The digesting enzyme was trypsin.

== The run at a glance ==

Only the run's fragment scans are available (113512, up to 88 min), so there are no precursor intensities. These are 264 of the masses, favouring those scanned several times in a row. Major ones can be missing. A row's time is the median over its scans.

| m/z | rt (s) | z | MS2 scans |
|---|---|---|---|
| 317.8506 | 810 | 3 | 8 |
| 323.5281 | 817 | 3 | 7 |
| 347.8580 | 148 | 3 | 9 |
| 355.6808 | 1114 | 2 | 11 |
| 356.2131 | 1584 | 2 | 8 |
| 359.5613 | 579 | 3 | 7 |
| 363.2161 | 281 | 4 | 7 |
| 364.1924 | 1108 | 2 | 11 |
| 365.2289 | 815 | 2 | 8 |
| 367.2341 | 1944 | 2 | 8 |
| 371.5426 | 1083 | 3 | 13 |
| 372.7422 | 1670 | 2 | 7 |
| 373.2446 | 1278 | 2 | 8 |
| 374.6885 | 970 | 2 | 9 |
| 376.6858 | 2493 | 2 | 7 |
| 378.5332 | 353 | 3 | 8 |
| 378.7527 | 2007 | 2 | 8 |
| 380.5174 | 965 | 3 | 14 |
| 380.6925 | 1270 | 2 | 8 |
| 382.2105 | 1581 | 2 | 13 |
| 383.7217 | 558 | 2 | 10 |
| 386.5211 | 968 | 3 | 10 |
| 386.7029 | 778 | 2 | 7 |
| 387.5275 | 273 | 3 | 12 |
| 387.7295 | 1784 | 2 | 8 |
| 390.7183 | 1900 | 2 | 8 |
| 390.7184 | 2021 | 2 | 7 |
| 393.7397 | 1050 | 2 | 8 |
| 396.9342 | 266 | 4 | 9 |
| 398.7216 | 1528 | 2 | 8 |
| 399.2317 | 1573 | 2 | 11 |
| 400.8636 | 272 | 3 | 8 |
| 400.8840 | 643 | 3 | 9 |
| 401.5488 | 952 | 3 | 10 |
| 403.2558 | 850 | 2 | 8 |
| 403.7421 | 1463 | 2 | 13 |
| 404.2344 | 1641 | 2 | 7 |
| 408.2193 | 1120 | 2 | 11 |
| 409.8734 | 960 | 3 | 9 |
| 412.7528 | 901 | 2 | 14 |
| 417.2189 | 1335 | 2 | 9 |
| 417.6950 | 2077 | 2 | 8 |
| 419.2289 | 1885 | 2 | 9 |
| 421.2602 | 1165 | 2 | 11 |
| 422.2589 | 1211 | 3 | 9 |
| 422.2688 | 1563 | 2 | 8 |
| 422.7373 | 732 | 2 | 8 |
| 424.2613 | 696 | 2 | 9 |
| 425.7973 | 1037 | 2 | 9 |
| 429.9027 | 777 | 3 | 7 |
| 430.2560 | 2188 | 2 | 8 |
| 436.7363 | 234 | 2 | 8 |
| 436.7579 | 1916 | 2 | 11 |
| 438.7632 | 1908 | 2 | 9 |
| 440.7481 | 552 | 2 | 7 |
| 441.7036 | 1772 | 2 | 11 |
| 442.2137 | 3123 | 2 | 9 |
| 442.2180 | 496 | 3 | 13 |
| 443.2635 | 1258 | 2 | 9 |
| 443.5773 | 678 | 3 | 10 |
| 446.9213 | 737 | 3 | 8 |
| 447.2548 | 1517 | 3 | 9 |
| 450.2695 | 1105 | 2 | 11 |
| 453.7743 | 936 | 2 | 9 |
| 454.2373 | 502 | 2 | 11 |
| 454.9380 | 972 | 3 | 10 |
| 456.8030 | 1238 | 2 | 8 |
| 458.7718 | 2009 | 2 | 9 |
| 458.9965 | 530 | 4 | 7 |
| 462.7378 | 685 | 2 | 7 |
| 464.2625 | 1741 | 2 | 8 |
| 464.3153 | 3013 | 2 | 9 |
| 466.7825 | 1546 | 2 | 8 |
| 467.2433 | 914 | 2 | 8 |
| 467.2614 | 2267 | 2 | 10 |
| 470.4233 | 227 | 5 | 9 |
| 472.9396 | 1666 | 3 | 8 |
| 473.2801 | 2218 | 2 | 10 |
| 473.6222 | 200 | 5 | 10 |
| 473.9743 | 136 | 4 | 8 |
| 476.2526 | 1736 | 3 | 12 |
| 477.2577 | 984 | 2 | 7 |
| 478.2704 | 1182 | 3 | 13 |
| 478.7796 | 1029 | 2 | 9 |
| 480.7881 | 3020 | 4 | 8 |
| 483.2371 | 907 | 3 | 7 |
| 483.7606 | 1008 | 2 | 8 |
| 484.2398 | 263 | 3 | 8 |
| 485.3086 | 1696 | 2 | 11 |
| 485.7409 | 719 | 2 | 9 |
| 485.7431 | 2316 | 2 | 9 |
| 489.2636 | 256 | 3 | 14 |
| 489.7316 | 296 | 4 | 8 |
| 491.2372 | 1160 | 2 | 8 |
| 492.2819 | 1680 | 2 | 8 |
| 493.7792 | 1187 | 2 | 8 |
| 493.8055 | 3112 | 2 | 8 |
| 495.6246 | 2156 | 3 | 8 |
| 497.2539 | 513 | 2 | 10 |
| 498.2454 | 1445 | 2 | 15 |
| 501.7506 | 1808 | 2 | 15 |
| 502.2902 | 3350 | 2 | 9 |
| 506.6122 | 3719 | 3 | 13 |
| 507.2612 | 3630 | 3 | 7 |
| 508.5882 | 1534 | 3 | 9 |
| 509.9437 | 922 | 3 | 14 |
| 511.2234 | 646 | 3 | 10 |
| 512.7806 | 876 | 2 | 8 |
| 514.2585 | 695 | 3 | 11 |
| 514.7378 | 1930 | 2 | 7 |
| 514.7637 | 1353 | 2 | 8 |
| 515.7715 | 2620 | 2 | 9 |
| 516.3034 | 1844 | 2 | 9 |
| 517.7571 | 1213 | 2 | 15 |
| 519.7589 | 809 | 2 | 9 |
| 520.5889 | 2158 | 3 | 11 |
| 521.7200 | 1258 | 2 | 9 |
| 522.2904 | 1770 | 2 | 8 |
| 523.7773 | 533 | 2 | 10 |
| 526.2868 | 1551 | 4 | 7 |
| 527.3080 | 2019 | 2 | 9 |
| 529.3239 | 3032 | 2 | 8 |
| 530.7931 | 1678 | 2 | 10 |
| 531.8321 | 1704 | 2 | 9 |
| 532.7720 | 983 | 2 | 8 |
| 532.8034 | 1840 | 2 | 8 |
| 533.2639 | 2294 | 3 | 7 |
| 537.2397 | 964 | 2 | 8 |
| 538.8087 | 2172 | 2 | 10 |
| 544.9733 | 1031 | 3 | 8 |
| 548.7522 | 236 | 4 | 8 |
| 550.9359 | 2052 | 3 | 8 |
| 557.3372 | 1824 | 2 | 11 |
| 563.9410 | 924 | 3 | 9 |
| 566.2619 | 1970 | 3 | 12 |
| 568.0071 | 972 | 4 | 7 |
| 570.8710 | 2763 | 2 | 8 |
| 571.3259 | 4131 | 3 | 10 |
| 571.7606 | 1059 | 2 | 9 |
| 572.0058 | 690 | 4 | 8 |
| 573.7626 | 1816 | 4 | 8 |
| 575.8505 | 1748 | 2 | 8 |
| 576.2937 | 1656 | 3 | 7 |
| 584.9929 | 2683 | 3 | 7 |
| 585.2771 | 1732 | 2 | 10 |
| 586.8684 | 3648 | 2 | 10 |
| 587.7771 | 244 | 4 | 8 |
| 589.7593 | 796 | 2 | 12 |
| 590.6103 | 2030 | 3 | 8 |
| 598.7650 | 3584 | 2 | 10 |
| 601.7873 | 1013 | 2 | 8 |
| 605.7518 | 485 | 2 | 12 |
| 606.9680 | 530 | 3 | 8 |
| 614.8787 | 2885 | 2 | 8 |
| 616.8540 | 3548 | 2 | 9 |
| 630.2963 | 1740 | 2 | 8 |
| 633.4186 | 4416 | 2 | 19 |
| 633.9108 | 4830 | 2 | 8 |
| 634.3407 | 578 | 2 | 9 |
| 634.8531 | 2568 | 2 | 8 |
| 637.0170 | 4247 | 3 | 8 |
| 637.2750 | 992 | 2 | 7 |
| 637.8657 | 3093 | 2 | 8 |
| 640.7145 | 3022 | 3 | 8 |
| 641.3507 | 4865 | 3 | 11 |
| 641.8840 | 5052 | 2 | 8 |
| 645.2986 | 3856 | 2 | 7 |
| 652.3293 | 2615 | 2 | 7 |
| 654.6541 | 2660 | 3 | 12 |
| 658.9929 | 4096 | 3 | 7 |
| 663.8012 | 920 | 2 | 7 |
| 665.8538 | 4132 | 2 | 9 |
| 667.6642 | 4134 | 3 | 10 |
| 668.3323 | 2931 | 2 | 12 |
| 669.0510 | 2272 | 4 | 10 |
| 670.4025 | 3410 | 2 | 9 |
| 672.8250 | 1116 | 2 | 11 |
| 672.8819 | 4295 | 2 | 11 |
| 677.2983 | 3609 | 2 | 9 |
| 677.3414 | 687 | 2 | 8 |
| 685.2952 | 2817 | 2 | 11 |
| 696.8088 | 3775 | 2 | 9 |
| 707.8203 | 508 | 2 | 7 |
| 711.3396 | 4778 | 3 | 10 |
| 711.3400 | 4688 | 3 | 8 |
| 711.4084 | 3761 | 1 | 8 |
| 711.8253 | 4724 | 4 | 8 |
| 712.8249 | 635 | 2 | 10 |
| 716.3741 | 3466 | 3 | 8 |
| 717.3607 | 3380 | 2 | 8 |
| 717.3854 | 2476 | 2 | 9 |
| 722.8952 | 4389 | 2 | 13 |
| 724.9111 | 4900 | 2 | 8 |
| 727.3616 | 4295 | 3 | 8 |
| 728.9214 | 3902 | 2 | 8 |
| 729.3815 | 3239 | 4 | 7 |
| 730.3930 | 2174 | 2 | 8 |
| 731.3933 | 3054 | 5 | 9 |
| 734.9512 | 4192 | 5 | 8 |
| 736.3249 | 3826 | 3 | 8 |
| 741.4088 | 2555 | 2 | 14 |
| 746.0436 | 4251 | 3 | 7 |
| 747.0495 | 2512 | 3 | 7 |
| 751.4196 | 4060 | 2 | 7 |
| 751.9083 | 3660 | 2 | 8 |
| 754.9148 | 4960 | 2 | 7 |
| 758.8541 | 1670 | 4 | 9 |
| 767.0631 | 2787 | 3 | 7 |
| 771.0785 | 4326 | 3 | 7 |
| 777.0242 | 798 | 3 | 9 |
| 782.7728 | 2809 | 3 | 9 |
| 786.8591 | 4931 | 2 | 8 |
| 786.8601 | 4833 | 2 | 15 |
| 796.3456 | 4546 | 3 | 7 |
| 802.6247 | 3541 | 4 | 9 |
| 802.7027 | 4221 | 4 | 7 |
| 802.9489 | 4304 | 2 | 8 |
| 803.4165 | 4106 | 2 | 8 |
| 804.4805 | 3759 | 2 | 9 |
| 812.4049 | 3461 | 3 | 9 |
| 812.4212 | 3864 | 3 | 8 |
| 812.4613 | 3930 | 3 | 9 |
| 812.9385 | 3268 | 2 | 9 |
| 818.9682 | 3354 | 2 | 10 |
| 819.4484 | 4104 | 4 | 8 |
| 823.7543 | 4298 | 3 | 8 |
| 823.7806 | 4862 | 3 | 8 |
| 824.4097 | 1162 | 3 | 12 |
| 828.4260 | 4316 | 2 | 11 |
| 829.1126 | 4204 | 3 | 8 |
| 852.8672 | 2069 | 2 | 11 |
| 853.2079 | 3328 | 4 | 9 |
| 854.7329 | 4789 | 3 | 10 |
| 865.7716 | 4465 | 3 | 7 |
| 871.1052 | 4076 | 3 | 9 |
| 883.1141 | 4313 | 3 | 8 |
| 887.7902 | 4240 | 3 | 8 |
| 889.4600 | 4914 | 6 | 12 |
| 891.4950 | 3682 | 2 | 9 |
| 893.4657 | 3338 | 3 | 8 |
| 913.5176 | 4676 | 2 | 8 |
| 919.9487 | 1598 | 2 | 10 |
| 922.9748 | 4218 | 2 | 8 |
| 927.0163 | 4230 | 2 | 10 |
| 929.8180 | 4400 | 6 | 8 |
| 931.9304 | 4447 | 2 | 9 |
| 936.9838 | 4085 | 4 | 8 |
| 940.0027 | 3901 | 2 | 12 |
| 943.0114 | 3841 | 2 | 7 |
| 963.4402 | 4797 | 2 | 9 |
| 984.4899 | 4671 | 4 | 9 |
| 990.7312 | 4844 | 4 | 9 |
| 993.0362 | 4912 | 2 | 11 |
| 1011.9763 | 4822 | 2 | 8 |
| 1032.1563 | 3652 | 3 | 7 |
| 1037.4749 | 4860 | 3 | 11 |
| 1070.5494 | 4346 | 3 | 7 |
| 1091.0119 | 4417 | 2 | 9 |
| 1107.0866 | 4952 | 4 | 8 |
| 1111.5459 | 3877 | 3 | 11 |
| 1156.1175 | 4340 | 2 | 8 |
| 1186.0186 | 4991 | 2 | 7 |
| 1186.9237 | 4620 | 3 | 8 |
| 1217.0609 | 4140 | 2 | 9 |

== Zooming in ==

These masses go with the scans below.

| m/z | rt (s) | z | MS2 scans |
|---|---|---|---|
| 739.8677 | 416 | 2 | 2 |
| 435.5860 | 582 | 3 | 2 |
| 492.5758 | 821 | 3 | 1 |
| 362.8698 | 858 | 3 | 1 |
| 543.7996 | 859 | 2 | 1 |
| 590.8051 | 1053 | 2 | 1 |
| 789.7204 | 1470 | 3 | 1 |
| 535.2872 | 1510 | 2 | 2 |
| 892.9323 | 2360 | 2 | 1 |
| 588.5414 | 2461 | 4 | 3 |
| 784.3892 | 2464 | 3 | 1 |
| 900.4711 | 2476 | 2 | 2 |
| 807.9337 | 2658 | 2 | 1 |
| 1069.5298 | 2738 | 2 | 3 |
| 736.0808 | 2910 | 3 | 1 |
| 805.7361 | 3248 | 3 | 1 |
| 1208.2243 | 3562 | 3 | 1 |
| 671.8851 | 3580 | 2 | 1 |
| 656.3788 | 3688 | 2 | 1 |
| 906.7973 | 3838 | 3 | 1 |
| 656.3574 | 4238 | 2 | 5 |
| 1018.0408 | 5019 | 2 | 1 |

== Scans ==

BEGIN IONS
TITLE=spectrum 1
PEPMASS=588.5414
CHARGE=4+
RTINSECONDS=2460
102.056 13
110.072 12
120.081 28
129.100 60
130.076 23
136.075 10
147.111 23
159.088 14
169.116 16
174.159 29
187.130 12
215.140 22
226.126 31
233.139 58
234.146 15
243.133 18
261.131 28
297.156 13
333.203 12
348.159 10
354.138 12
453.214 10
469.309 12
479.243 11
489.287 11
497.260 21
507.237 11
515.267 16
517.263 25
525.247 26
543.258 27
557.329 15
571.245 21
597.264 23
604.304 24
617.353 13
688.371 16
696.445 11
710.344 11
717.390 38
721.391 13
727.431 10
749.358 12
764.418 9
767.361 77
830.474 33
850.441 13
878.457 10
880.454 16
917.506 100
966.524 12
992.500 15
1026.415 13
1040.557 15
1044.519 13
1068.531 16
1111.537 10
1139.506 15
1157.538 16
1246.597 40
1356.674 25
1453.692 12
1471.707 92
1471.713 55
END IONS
Assignments: 147.111 y1 +K, 234.146 y2 +S, 721.391 y7, 850.441 y8 +E, 1044.519 y10 +GH, 1246.597 y12 +AM, 1471.707 y14 +PQ, 354.138 b3 +THD, 453.214 b4 +V, 597.264 b6 +SG, 710.344 b7 +L, 767.361 b8 +G, 880.454 b9 +L, 215.140 y4-NH3++, 1157.538 y11-H2O, 1453.692 y14-H2O, 749.358 b8-H2O, 297.156 internal PQA, 102.056 imm. E, 110.072 imm. H
Sequence: THDVSGLGLPQAMGHEMSGIVSK - 99%

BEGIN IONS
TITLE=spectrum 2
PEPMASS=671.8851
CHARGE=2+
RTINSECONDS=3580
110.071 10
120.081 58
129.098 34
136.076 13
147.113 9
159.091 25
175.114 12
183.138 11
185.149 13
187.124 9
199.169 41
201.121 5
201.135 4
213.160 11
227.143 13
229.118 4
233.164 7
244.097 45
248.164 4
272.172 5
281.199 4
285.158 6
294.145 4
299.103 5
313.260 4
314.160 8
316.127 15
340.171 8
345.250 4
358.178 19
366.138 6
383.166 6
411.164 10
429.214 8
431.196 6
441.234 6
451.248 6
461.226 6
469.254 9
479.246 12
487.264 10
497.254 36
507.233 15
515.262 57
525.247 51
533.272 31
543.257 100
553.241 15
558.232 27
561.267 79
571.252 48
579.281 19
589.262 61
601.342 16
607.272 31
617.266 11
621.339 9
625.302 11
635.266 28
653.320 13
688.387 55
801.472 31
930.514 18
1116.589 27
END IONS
Assignments: 147.113 y1 +K, 688.387 y6, 801.472 y7 +L, 930.514 y8 +E, 1116.589 y9 +W, 461.226 y4-NH3, 159.091 imm. W
Sequence: LIWELPITETK - 90%

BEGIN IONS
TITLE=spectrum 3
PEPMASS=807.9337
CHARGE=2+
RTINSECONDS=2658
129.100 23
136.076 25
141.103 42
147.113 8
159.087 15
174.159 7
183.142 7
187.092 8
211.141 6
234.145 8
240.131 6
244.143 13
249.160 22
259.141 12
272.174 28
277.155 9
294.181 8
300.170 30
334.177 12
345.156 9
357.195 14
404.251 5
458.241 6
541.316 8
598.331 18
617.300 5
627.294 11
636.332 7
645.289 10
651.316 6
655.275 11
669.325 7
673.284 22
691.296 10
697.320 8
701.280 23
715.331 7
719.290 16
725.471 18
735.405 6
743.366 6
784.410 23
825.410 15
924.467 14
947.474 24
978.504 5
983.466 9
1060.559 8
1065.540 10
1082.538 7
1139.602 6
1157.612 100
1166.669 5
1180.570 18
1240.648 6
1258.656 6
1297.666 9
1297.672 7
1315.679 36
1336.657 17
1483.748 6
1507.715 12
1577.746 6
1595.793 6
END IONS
Assignments: 147.113 y1 +K, 234.145 y2 +S, 404.251 y4 +AV, 598.331 y6 +GH, 784.410 y7 +W, 947.474 y8 +Y, 1060.559 y9 +L, 1157.612 y10 +P, 1258.656 y11 +T, 1315.679 y12 +G, 300.170 b2 +IW, 357.195 b3 +G, 458.241 b4 +T, 1139.602 y10-H2O, 1240.648 y11-H2O, 1297.666 y12-H2O, 1483.748 y13-H2O, 272.174 a2, 249.160 internal LY-CO, 277.155 internal LY, 345.156 internal WGT, 136.076 imm. Y
Sequence: IWGTPLYWGHAVSK - 90%

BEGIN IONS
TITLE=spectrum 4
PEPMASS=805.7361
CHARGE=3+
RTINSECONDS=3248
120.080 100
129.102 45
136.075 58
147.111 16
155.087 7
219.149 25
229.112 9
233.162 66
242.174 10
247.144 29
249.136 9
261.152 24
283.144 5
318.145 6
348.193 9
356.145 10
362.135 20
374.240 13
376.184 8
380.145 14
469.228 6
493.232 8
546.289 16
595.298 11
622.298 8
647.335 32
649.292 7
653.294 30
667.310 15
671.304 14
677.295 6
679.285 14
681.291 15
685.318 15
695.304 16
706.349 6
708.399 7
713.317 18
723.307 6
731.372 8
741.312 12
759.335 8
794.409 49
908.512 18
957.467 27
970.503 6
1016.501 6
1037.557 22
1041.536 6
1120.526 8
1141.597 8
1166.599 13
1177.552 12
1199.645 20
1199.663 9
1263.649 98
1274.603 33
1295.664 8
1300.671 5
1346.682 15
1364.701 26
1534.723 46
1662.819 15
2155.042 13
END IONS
Assignments: 147.111 y1 +K, 374.240 y4 +GVA, 546.289 y6 +GD, 647.335 y7 +T, 794.409 y8 +F, 957.467 y9 +Y, 1120.526 y10 +Y, 1177.552 y11 +G, 1274.603 y12 +P, 1534.723 y14 +PY, 1662.819 y15 +K, 2155.042 y19, 376.184 b3 +FLD, 1141.597 b9, 1295.664 b11 +PG, 129.102 y1-H2O, 233.162 a2, 348.193 a3, 318.145 internal YPG, 362.135 internal DTY-H2O, 380.145 internal DTY, 493.232 internal LDTY, 120.080 imm. F, 136.075 imm. Y
Sequence: FLDTYLKPYPGYYFTGDGVAK - 99%
Another precursor seems to contribute: VFTPEEISSM[Oxidation]ILTK, 2+, precursor 805.91. Ions: 247.144 b2, 708.399 y6, 908.512 y8, 1037.557 y9, 1166.599 y10, 1263.649 y11, 1364.701 y12

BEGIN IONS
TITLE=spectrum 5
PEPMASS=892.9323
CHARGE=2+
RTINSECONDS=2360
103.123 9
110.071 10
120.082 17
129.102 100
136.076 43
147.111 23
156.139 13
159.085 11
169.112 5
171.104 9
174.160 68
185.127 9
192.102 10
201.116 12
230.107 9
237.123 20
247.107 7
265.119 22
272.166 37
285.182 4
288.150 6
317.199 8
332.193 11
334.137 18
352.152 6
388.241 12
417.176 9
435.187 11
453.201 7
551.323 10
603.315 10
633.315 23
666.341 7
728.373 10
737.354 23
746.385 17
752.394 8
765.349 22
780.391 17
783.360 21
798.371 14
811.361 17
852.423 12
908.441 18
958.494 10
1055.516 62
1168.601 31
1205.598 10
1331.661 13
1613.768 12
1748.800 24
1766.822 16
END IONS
Assignments: 147.111 y1 +K, 551.323 y5, 666.341 y6 +D, 780.391 y7 +N, 908.441 y8 +Q, 1055.516 y9 +F, 1168.601 y10 +I, 1331.661 y11 +Y, 265.119 b2 +YT, 352.152 b3 +S, 453.201 b4 +T, 129.102 y1-H2O, 247.107 b2-H2O, 334.137 b3-H2O, 435.187 b4-H2O, 237.123 a2, 120.082 imm. F, 136.076 imm. Y
Sequence: YTSTYIFQNDYAAVK isolated at M+1 - 99%

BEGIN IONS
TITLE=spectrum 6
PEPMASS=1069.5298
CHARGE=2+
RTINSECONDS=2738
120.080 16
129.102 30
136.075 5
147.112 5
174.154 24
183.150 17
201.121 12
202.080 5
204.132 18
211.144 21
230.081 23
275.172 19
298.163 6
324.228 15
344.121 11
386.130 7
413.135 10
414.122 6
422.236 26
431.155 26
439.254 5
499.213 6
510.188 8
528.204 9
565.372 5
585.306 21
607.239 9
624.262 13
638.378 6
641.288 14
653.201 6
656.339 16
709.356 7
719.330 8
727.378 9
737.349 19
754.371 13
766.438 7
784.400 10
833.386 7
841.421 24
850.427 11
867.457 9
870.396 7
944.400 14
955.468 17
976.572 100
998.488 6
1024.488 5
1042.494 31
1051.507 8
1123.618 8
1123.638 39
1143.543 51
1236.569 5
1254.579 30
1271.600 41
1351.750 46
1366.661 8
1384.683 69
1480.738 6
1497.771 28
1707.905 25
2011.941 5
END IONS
Assignments: 147.112 y1 +K, 204.132 y2 +G, 275.172 y3 +A, 422.236 y4 +F, 585.306 y5 +Y, 656.339 y6 +A, 727.378 y7 +A, 784.400 y8 +G, 841.421 y9 +G, 955.468 y10 +N, 1042.494 y11 +S, 1143.543 y12 +T, 1271.600 y13 +Q, 1384.683 y14 +L, 1497.771 y15 +I, 1707.905 y17 +PI, 344.121 b3 +DNN, 431.155 b4 +S, 528.204 b5 +P, 641.288 b6 +I, 754.371 b7 +I, 867.457 b8 +L, 129.102 y1-H2O, 1024.488 y11-H2O, 1254.579 y13-NH3, 1480.738 y15-NH3, 414.122 b4-NH3, 624.262 b6-NH3, 737.349 b7-NH3, 850.427 b8-NH3, 202.080 a2, 183.150 internal PI-CO, 211.144 internal PI, 324.228 internal PII, 565.372 internal PIILQ, 120.080 imm. F, 136.075 imm. Y
Sequence: DNNSPIILQTSNGGAAYFAGK - 99%

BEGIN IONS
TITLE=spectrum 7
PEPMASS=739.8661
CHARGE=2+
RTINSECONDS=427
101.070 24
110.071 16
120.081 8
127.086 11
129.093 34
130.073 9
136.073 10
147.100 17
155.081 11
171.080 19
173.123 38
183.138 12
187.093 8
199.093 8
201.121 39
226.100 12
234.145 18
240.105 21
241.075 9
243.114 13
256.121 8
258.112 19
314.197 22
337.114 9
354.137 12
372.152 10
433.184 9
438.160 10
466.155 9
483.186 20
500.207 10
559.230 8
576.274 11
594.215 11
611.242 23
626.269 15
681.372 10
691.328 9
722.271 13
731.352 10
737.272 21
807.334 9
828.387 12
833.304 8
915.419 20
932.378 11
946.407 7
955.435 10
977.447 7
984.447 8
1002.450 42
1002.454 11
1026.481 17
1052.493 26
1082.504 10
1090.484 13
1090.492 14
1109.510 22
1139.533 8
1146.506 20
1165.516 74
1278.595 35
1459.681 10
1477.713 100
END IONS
Assignments: 234.145 y2 +SK, 691.328 y6, 828.387 y7 +H, 915.419 y8 +S, 1002.450 y9 +S, 1165.516 y10 +Y, 1278.595 y11 +I, 201.121 b2 +SL, 1146.506 b10, 984.447 y9-H2O, 731.352 p-NH3++, 101.070 imm. Q, 110.071 imm. H, 136.073 imm. Y
Sequence: SLIYSSHDQDVSK - 90%

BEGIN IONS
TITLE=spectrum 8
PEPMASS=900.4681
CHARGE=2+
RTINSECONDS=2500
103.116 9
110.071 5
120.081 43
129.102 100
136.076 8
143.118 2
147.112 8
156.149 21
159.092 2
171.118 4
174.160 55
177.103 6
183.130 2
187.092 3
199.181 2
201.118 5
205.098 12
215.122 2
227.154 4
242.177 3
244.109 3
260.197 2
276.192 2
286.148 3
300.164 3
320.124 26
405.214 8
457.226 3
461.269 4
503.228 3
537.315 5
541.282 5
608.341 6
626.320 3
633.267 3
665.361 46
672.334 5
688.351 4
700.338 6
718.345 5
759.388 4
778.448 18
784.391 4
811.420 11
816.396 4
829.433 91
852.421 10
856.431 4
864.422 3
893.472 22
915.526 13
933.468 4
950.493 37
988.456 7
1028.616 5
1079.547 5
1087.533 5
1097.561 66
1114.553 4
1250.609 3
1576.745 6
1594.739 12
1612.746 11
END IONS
Assignments: 147.112 y1 +K, 260.197 y2 +L, 461.269 y4 +NS, 608.341 y5 +F, 665.361 y6 +G, 778.448 y7 +L, 893.472 y8 +D, 950.493 y9 +G, 1097.561 y10 +F, 129.102 y1-H2O, 933.468 y9-NH3, 1079.547 y10-H2O, 856.431 y16-NH3++, 320.124 internal FGD, 120.081 imm. F
Sequence: AM[Oxidation]VVTGKFGDLGFNSLK - 99%

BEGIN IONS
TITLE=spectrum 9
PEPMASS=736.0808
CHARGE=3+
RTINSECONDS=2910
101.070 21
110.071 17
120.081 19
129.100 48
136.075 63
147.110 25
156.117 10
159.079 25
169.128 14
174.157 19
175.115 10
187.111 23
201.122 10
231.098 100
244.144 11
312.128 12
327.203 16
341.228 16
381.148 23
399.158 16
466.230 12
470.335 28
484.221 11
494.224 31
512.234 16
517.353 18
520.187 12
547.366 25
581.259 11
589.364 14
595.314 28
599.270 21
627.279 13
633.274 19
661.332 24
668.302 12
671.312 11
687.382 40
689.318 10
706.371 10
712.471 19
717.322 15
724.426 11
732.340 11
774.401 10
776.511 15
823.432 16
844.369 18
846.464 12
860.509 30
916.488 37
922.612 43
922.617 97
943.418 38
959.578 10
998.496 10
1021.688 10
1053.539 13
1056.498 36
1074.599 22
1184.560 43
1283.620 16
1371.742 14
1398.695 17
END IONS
Assignments: 470.335 y4, 712.471 y6 +NK, 922.612 y8 +PI, 1021.688 y9 +V, 943.418 b8, 1056.498 b9 +I, 1184.560 b10 +Q, 1283.620 b11 +V, 159.079 a2, 101.070 imm. Q, 110.071 imm. H, 136.075 imm. Y
Sequence: DAYEIDHVIQVPINKPLLK isolated at M+1 - 90%

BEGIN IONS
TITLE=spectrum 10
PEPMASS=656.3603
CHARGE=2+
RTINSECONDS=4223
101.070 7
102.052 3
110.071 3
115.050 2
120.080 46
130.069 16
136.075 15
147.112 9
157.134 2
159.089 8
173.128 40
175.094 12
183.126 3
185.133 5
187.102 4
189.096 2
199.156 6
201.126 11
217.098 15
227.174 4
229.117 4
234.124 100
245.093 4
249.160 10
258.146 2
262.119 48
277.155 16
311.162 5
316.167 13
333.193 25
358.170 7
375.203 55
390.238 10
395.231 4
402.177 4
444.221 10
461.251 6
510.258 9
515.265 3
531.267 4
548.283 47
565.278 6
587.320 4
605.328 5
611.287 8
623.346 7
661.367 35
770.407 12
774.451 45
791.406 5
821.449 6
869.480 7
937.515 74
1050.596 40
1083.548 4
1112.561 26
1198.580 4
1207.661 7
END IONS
Assignments: 147.112 y1 +K, 333.193 y2 +W, 461.251 y3 +Q, 548.283 y4 +S, 661.367 y5 +I, 774.451 y6 +L, 937.515 y7 +Y, 1050.596 y8 +L, 262.119 b2 +NF, 375.203 b3 +L, 316.167 y2-NH3, 444.221 y3-NH3, 245.093 b2-NH3, 234.124 a2, 227.174 internal LI, 249.160 internal LY-CO, 277.155 internal LY, 390.238 internal LYL, 402.177 internal SQW, 101.070 imm. Q, 120.080 imm. F, 136.075 imm. Y
Sequence: NFLYLISQWK - 99%

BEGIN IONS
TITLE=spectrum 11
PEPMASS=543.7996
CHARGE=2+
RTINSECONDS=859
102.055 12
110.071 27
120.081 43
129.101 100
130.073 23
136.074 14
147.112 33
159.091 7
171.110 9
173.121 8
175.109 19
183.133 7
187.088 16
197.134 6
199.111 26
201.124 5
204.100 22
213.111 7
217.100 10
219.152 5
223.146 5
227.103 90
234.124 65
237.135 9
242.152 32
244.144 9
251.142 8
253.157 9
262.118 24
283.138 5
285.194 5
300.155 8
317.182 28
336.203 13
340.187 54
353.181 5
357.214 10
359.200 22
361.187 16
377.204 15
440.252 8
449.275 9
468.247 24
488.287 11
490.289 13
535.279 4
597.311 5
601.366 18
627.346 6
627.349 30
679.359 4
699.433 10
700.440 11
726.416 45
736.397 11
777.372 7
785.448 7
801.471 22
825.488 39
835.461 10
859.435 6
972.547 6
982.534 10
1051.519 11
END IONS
Assignments: 147.112 y1 +K, 377.204 y3 +TE, 490.289 y4 +I, 627.346 y5 +H, 726.416 y6 +V, 825.488 y7 +V, 972.547 y8 +F, 262.118 b2 +NF, 361.187 b3 +V, 597.311 b5 +VH, 129.101 y1-H2O, 359.200 y3-H2O, 237.135 y4-NH3++, 234.124 a2, 535.279 p-NH3++, 336.203 internal VVH, 102.055 imm. E, 110.071 imm. H, 120.081 imm. F
Sequence: NFVVHITEK - 99%

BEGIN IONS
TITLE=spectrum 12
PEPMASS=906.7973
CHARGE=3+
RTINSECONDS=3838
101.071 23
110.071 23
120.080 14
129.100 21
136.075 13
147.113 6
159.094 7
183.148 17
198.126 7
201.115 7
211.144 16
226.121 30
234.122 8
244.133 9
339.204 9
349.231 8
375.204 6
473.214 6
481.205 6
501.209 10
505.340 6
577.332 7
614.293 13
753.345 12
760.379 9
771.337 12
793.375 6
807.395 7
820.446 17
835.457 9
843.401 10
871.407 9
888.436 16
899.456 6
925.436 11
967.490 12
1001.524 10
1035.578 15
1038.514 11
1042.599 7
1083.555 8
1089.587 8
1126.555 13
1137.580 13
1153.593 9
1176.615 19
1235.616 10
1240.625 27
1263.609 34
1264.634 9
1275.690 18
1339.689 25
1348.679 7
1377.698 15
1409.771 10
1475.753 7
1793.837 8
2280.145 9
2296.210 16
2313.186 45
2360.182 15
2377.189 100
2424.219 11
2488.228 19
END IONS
Assignments: 577.332 y5, 820.446 y8 +SGV, 967.490 y9 +M[Oxidation], 1153.593 y11 +SV, 1240.625 y12 +S, 1339.689 y13 +V, 1001.524 y19++, 2280.145 y21 +DY, 2377.189 y22 +P, 211.144 b2 +LP, 339.204 b3 +Q, 1126.555 b10, 1263.609 b11 +H, 1475.753 b13 +LV, 1089.587 y11-CH4SO, 1275.690 y13-CH4SO, 2313.186 y22-CH4SO, 2360.182 y22-NH3, 2488.228 y23-NH3, 183.148 a2, 1235.616 a11, 198.126 internal PQ-CO, 226.121 internal PQ, 101.071 imm. Q, 110.071 imm. H, 136.075 imm. Y
Sequence: LPQPDYANLNHLVSSVM[Oxidation]SGVTTSLR isolated at M+3 - 99%

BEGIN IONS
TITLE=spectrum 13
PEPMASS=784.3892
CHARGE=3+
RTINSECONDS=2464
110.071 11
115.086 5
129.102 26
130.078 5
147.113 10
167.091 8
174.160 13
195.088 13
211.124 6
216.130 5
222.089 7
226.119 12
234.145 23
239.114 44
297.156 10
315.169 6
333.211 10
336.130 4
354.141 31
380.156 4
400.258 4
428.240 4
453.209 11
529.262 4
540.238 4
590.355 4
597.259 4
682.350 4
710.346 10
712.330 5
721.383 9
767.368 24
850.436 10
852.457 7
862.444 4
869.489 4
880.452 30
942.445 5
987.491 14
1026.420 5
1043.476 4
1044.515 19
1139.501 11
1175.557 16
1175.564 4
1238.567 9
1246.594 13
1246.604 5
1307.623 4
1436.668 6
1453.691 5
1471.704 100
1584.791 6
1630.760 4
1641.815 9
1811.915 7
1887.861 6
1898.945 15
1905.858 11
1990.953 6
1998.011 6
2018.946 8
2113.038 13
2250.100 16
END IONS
The same neutral mass as scan 1, in a different charge state and at about the same time. Recurring here: that scan's b9, y1, y2, y7, y8, y10, y12 and y14.
Assignments: 147.113 y1 +K, 234.145 y2 +S, 333.211 y3 +V, 590.355 y6 +SGI, 721.383 y7 +M, 850.436 y8 +E, 987.491 y9 +H, 1044.515 y10 +G, 1175.557 y11 +M, 1246.594 y12 +A, 1471.704 y14 +PQ, 1584.791 y15 +L, 1641.815 y16 +G, 1811.915 y18 +GL, 1898.945 y19 +S, 1998.011 y20 +V, 2113.038 y21 +D, 2250.100 y22 +H, 239.114 b2 +TH, 354.141 b3 +D, 453.209 b4 +V, 540.238 b5 +S, 597.259 b6 +G, 710.346 b7 +L, 767.368 b8 +G, 880.452 b9 +L, 1630.760 b16, 1905.858 b19 +MSG, 2018.946 b20 +I, 129.102 y1-H2O, 1453.691 y14-H2O, 336.130 b3-H2O, 862.444 b9-H2O, 1887.861 b19-H2O, 682.350 a7, 852.457 a9, 1990.953 a20, 167.091 internal GH-CO, 195.088 internal GH, 226.119 internal PQ, 297.156 internal PQA, 110.071 imm. H
Sequence: THDVSGLGLPQAMGHEMSGIVSK - 99%

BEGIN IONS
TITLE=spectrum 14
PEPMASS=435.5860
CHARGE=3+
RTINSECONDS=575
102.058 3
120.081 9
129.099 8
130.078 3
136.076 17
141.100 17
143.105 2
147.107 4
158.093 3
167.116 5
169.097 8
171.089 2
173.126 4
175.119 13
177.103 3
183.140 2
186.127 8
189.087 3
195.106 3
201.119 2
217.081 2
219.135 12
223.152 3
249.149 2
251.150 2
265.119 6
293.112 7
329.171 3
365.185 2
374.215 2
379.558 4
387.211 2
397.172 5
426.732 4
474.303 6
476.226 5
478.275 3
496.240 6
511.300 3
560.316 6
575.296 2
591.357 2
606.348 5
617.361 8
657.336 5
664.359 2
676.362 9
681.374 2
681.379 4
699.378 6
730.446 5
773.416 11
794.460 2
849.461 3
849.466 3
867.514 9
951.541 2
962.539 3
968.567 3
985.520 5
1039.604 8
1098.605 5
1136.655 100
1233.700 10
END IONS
Assignments: 175.119 y1 +R, 699.378 y6, 968.567 y8 +LR, 1039.604 y9 +A, 1136.655 y10 +P, 379.558 y10+++, 1233.700 y11 +P, 617.361 y11++, 169.097 b2 +AP, 158.093 y1-NH3, 681.374 y6-H2O, 951.541 y8-NH3, 511.300 y9-H2O++, 560.316 y10-NH3++, 141.100 a2
Sequence: APPALRPENAIR - 99%

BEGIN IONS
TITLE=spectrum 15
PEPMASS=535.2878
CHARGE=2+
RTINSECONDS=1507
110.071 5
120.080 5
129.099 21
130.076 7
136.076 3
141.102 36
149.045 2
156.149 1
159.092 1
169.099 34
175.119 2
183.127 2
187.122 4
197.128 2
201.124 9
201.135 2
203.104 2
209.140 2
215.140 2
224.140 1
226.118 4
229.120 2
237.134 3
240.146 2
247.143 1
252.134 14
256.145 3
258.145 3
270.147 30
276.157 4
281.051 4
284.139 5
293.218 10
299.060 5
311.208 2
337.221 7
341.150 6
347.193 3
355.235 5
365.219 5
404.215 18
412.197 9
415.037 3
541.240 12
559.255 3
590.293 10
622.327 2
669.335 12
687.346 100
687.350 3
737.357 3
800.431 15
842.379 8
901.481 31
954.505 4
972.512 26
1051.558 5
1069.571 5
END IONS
Assignments: 276.157 y2 +EK, 347.193 y3 +A, 404.215 y4 +G, 590.293 y5 +W, 687.346 y6 +P, 800.431 y7 +L, 901.481 y8 +T, 972.512 y9 +A, 169.099 b2 +PA, 270.147 b3 +T, 258.145 y2-H2O, 669.335 y6-H2O, 954.505 y9-H2O, 252.134 b3-H2O, 365.219 b4-H2O, 141.102 a2, 1069.571 p, 197.128 internal TL-H2O, 215.140 internal TL, 256.145 internal PW-CO, 284.139 internal PW, 412.197 internal PWGA, 541.240 internal PWGAE, 159.092 imm. W
Sequence: PATLPWGAEK - 99%

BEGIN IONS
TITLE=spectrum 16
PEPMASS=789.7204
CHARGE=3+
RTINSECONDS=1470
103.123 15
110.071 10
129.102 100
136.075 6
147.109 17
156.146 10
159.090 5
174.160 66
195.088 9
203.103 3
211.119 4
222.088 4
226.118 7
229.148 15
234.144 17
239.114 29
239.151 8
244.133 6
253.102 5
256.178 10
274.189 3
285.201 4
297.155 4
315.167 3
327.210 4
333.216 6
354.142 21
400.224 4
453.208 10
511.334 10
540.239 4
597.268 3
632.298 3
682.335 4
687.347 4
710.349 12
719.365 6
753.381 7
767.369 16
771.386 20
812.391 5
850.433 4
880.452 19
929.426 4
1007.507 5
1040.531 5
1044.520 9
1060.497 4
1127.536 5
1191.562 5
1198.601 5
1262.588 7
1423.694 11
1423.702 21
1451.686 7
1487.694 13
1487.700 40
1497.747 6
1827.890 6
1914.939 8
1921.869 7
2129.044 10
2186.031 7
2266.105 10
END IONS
Against scan 13, the neutral mass is about 15.99 Da heavier. Recurring here: scan 13's b6, b7, b8, b9, y2, y3, y8 and y10. Shifted by that mass: scan 13's b19 to 1921.869, y11 to 1191.562, y12 to 1262.588, y14 to 1487.700, y18 to 1827.890.
Assignments: 234.144 y2 +SK, 333.216 y3 +V, 850.433 y8, 1044.520 y10 +GH, 1191.562 y11 +M[Oxidation], 1262.588 y12 +A, 1487.700 y14 +PQ, 1827.890 y18, 1914.939 y19 +S, 1007.507 y20++ +V, 2129.044 y21 +D, 2266.105 y22 +H, 239.114 b2 +TH, 354.142 b3 +D, 453.208 b4 +V, 540.239 b5 +S, 597.268 b6 +G, 710.349 b7 +L, 767.369 b8 +G, 880.452 b9 +L, 1921.869 b19, 129.102 y1-H2O, 1423.702 y14-CH4SO, 211.119 a2, 297.155 internal PQA, 315.167 internal SGLG, 110.071 imm. H
Sequence: THDVSGLGLPQAM[Oxidation]GHEMSGIVSK - 95%

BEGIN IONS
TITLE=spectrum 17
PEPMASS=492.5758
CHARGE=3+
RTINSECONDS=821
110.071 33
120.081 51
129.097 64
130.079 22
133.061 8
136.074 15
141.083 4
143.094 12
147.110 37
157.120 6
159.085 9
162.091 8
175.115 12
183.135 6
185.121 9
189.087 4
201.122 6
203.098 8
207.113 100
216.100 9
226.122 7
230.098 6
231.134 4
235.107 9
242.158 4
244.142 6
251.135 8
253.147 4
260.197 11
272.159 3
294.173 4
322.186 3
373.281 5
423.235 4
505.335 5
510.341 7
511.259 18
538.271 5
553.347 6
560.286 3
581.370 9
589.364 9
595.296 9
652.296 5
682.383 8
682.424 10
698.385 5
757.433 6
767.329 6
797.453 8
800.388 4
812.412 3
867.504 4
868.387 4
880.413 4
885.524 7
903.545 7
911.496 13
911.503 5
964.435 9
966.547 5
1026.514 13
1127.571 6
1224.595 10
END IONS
Assignments: 260.197 y2 +IK, 373.281 y3 +L, 510.341 y4 +H, 682.424 y6 +TA, 797.453 y7 +D, 911.496 y8 +N, 1026.514 y9 +D, 1127.571 y10 +T, 235.107 b2 +SF, 1224.595 y11-NH3, 207.113 a2, 322.186 internal AHL, 423.235 internal TAHL, 110.071 imm. H, 120.081 imm. F
Sequence: SFNTDNDTAHLIK - 99%

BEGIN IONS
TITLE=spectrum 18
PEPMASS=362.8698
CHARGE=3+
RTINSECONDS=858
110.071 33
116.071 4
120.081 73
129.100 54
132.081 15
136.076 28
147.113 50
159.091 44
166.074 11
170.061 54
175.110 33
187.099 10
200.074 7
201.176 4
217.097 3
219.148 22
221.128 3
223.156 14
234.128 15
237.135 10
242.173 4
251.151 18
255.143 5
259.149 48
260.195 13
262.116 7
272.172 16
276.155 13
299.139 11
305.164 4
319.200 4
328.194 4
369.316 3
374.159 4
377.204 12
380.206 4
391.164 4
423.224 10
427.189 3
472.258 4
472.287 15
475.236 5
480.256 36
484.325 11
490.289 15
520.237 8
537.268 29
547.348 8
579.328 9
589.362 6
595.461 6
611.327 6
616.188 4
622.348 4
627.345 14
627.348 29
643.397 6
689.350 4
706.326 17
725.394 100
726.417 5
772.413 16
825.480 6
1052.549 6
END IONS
Same neutral mass as scan 11, at another charge and at about the same time. Recurring here: scan 11's b2, y1, y3, y4, y5, y6 and y7.
Assignments: 147.113 y1 +K, 276.155 y2 +E, 377.204 y3 +T, 490.289 y4 +I, 627.345 y5 +H, 726.417 y6 +V, 825.480 y7 +V, 262.116 b2 +NF, 237.135 y4-NH3++, 234.128 a2, 110.071 imm. H, 120.081 imm. F
Sequence: NFVVHITEK - 99%

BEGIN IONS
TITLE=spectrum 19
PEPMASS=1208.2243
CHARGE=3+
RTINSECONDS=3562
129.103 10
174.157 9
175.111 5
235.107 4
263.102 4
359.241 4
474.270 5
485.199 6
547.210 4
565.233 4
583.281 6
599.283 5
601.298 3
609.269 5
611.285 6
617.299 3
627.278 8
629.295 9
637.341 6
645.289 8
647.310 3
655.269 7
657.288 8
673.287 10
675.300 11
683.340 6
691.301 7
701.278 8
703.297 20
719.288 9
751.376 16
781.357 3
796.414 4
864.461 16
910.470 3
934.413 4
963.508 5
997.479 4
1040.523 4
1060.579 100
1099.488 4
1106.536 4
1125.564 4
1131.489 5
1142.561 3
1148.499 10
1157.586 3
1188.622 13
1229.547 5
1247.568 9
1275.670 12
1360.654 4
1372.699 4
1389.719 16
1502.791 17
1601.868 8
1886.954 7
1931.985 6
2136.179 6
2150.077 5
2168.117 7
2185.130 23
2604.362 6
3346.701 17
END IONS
Assignments: none made
Sequence: none found

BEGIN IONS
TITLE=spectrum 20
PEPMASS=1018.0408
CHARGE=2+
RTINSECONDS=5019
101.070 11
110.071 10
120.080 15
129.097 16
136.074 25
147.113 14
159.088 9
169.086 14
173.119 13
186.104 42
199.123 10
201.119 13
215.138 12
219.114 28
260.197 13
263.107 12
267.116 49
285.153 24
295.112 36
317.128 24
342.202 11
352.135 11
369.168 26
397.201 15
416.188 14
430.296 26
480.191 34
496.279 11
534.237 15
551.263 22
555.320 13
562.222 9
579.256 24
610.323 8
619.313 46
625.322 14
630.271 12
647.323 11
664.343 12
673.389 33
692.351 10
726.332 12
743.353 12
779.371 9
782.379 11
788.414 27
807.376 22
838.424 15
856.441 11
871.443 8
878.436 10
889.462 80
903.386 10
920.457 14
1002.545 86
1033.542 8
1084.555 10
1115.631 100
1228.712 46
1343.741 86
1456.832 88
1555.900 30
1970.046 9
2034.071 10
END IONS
Assignments: 147.113 y1 +K, 260.197 y2 +I, 430.296 y4 +GI, 673.389 y6 +NE, 788.414 y7 +D, 889.462 y8 +T, 1002.545 y9 +L, 1115.631 y10 +L, 1228.712 y11 +I, 1343.741 y12 +D, 1456.832 y13 +L, 1555.900 y14 +V, 295.112 b2 +YM, 352.135 b3 +G, 480.191 b4 +Q, 579.256 b5 +V, 692.351 b6 +L, 807.376 b7 +D, 920.457 b8 +I, 1033.542 b9 +L, 871.443 y8-H2O, 267.116 a2, 551.263 a5, 779.371 a7, 215.138 internal LT, 285.153 internal GQV, 317.128 internal MGQ, 342.202 internal LDI, 101.070 imm. Q, 136.074 imm. Y
Sequence: YMGQVLDILLTDNEGIIK - 99%

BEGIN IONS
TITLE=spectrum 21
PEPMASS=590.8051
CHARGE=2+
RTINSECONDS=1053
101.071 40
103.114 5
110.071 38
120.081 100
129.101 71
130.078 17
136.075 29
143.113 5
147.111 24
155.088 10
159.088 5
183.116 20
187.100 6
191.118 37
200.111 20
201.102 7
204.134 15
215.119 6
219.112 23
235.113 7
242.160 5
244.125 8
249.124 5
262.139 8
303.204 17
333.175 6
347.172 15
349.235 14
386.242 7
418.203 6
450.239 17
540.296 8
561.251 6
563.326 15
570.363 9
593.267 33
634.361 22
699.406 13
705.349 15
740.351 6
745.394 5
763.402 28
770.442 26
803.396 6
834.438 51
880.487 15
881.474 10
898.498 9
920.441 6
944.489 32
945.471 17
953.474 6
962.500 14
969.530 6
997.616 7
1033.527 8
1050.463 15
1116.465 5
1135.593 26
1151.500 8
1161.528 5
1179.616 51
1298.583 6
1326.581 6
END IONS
Assignments: 147.111 y1 +K, 204.134 y2 +G, 303.204 y3 +V, 450.239 y4 +M[Oxidation], 563.326 y5 +L, 634.361 y6 +A, 763.402 y7 +E, 834.438 y8 +A, 962.500 y9 +Q, 1033.527 y10 +A, 219.112 b2 +FA, 347.172 b3 +Q, 418.203 b4 +A, 129.101 y1-H2O, 386.242 y4-CH4SO, 570.363 y6-CH4SO, 699.406 y7-CH4SO, 745.394 y7-H2O, 770.442 y8-CH4SO, 898.498 y9-CH4SO, 944.489 y9-H2O, 945.471 y9-NH3, 969.530 y10-CH4SO, 201.102 b2-H2O, 191.118 a2, 101.071 imm. Q, 120.081 imm. F
Sequence: FAQAEALM[Oxidation]VGK - 99%

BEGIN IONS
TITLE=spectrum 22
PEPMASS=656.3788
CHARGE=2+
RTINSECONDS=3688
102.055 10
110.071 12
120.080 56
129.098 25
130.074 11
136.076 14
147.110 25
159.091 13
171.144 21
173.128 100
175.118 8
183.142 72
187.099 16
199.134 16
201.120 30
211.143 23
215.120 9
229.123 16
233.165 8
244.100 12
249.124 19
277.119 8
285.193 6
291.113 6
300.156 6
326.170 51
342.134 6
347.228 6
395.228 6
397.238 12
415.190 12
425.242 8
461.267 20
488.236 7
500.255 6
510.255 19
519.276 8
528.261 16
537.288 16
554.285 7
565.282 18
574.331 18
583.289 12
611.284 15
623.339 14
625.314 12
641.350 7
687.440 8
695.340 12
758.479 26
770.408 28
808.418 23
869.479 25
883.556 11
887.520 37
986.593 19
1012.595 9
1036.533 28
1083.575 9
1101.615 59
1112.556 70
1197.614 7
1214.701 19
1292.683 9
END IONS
Assignments: 147.110 y1 +K, 347.228 y3 +TV, 461.267 y4 +N, 687.440 y6 +II, 758.479 y7 +A, 887.520 y8 +E, 986.593 y9 +V, 1101.615 y10 +D, 1214.701 y11 +L, 211.143 b2 +PL, 326.170 b3 +D, 425.242 b4 +V, 554.285 b5 +E, 625.314 b6 +A, 300.156 internal VEA, 102.055 imm. E
Sequence: PLDVEAIINTVK - 99%

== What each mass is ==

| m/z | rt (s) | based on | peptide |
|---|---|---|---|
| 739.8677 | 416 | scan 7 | SLIYSSHDQDVSK |
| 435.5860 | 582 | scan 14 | APPALRPENAIR |
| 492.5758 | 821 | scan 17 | SFNTDNDTAHLIK |
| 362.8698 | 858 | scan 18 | NFVVHITEK |
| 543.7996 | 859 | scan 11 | NFVVHITEK |
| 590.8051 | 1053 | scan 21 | FAQAEALM[Oxidation]VGK |
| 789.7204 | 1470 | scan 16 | THDVSGLGLPQAM[Oxidation]GHEMSGIVSK |
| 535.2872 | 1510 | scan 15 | PATLPWGAEK |
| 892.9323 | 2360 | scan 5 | YTSTYIFQNDYAAVK isolated at M+1 |
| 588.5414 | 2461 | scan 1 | THDVSGLGLPQAMGHEMSGIVSK |
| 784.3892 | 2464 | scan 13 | THDVSGLGLPQAMGHEMSGIVSK |
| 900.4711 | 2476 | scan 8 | AM[Oxidation]VVTGKFGDLGFNSLK |
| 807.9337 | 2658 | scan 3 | IWGTPLYWGHAVSK |
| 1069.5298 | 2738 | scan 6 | DNNSPIILQTSNGGAAYFAGK |
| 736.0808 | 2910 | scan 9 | DAYEIDHVIQVPINKPLLK isolated at M+1 |
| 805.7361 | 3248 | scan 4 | FLDTYLKPYPGYYFTGDGVAK |
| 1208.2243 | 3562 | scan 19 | unknown |
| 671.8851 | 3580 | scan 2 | LIWELPITETK |
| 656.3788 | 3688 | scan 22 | PLDVEAIINTVK |
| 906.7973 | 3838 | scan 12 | LPQPDYANLNHLVSSVM[Oxidation]SGVTTSLR isolated at M+3 |
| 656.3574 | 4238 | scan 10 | NFLYLISQWK |
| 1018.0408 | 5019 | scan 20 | YMGQVLDILLTDNEGIIK |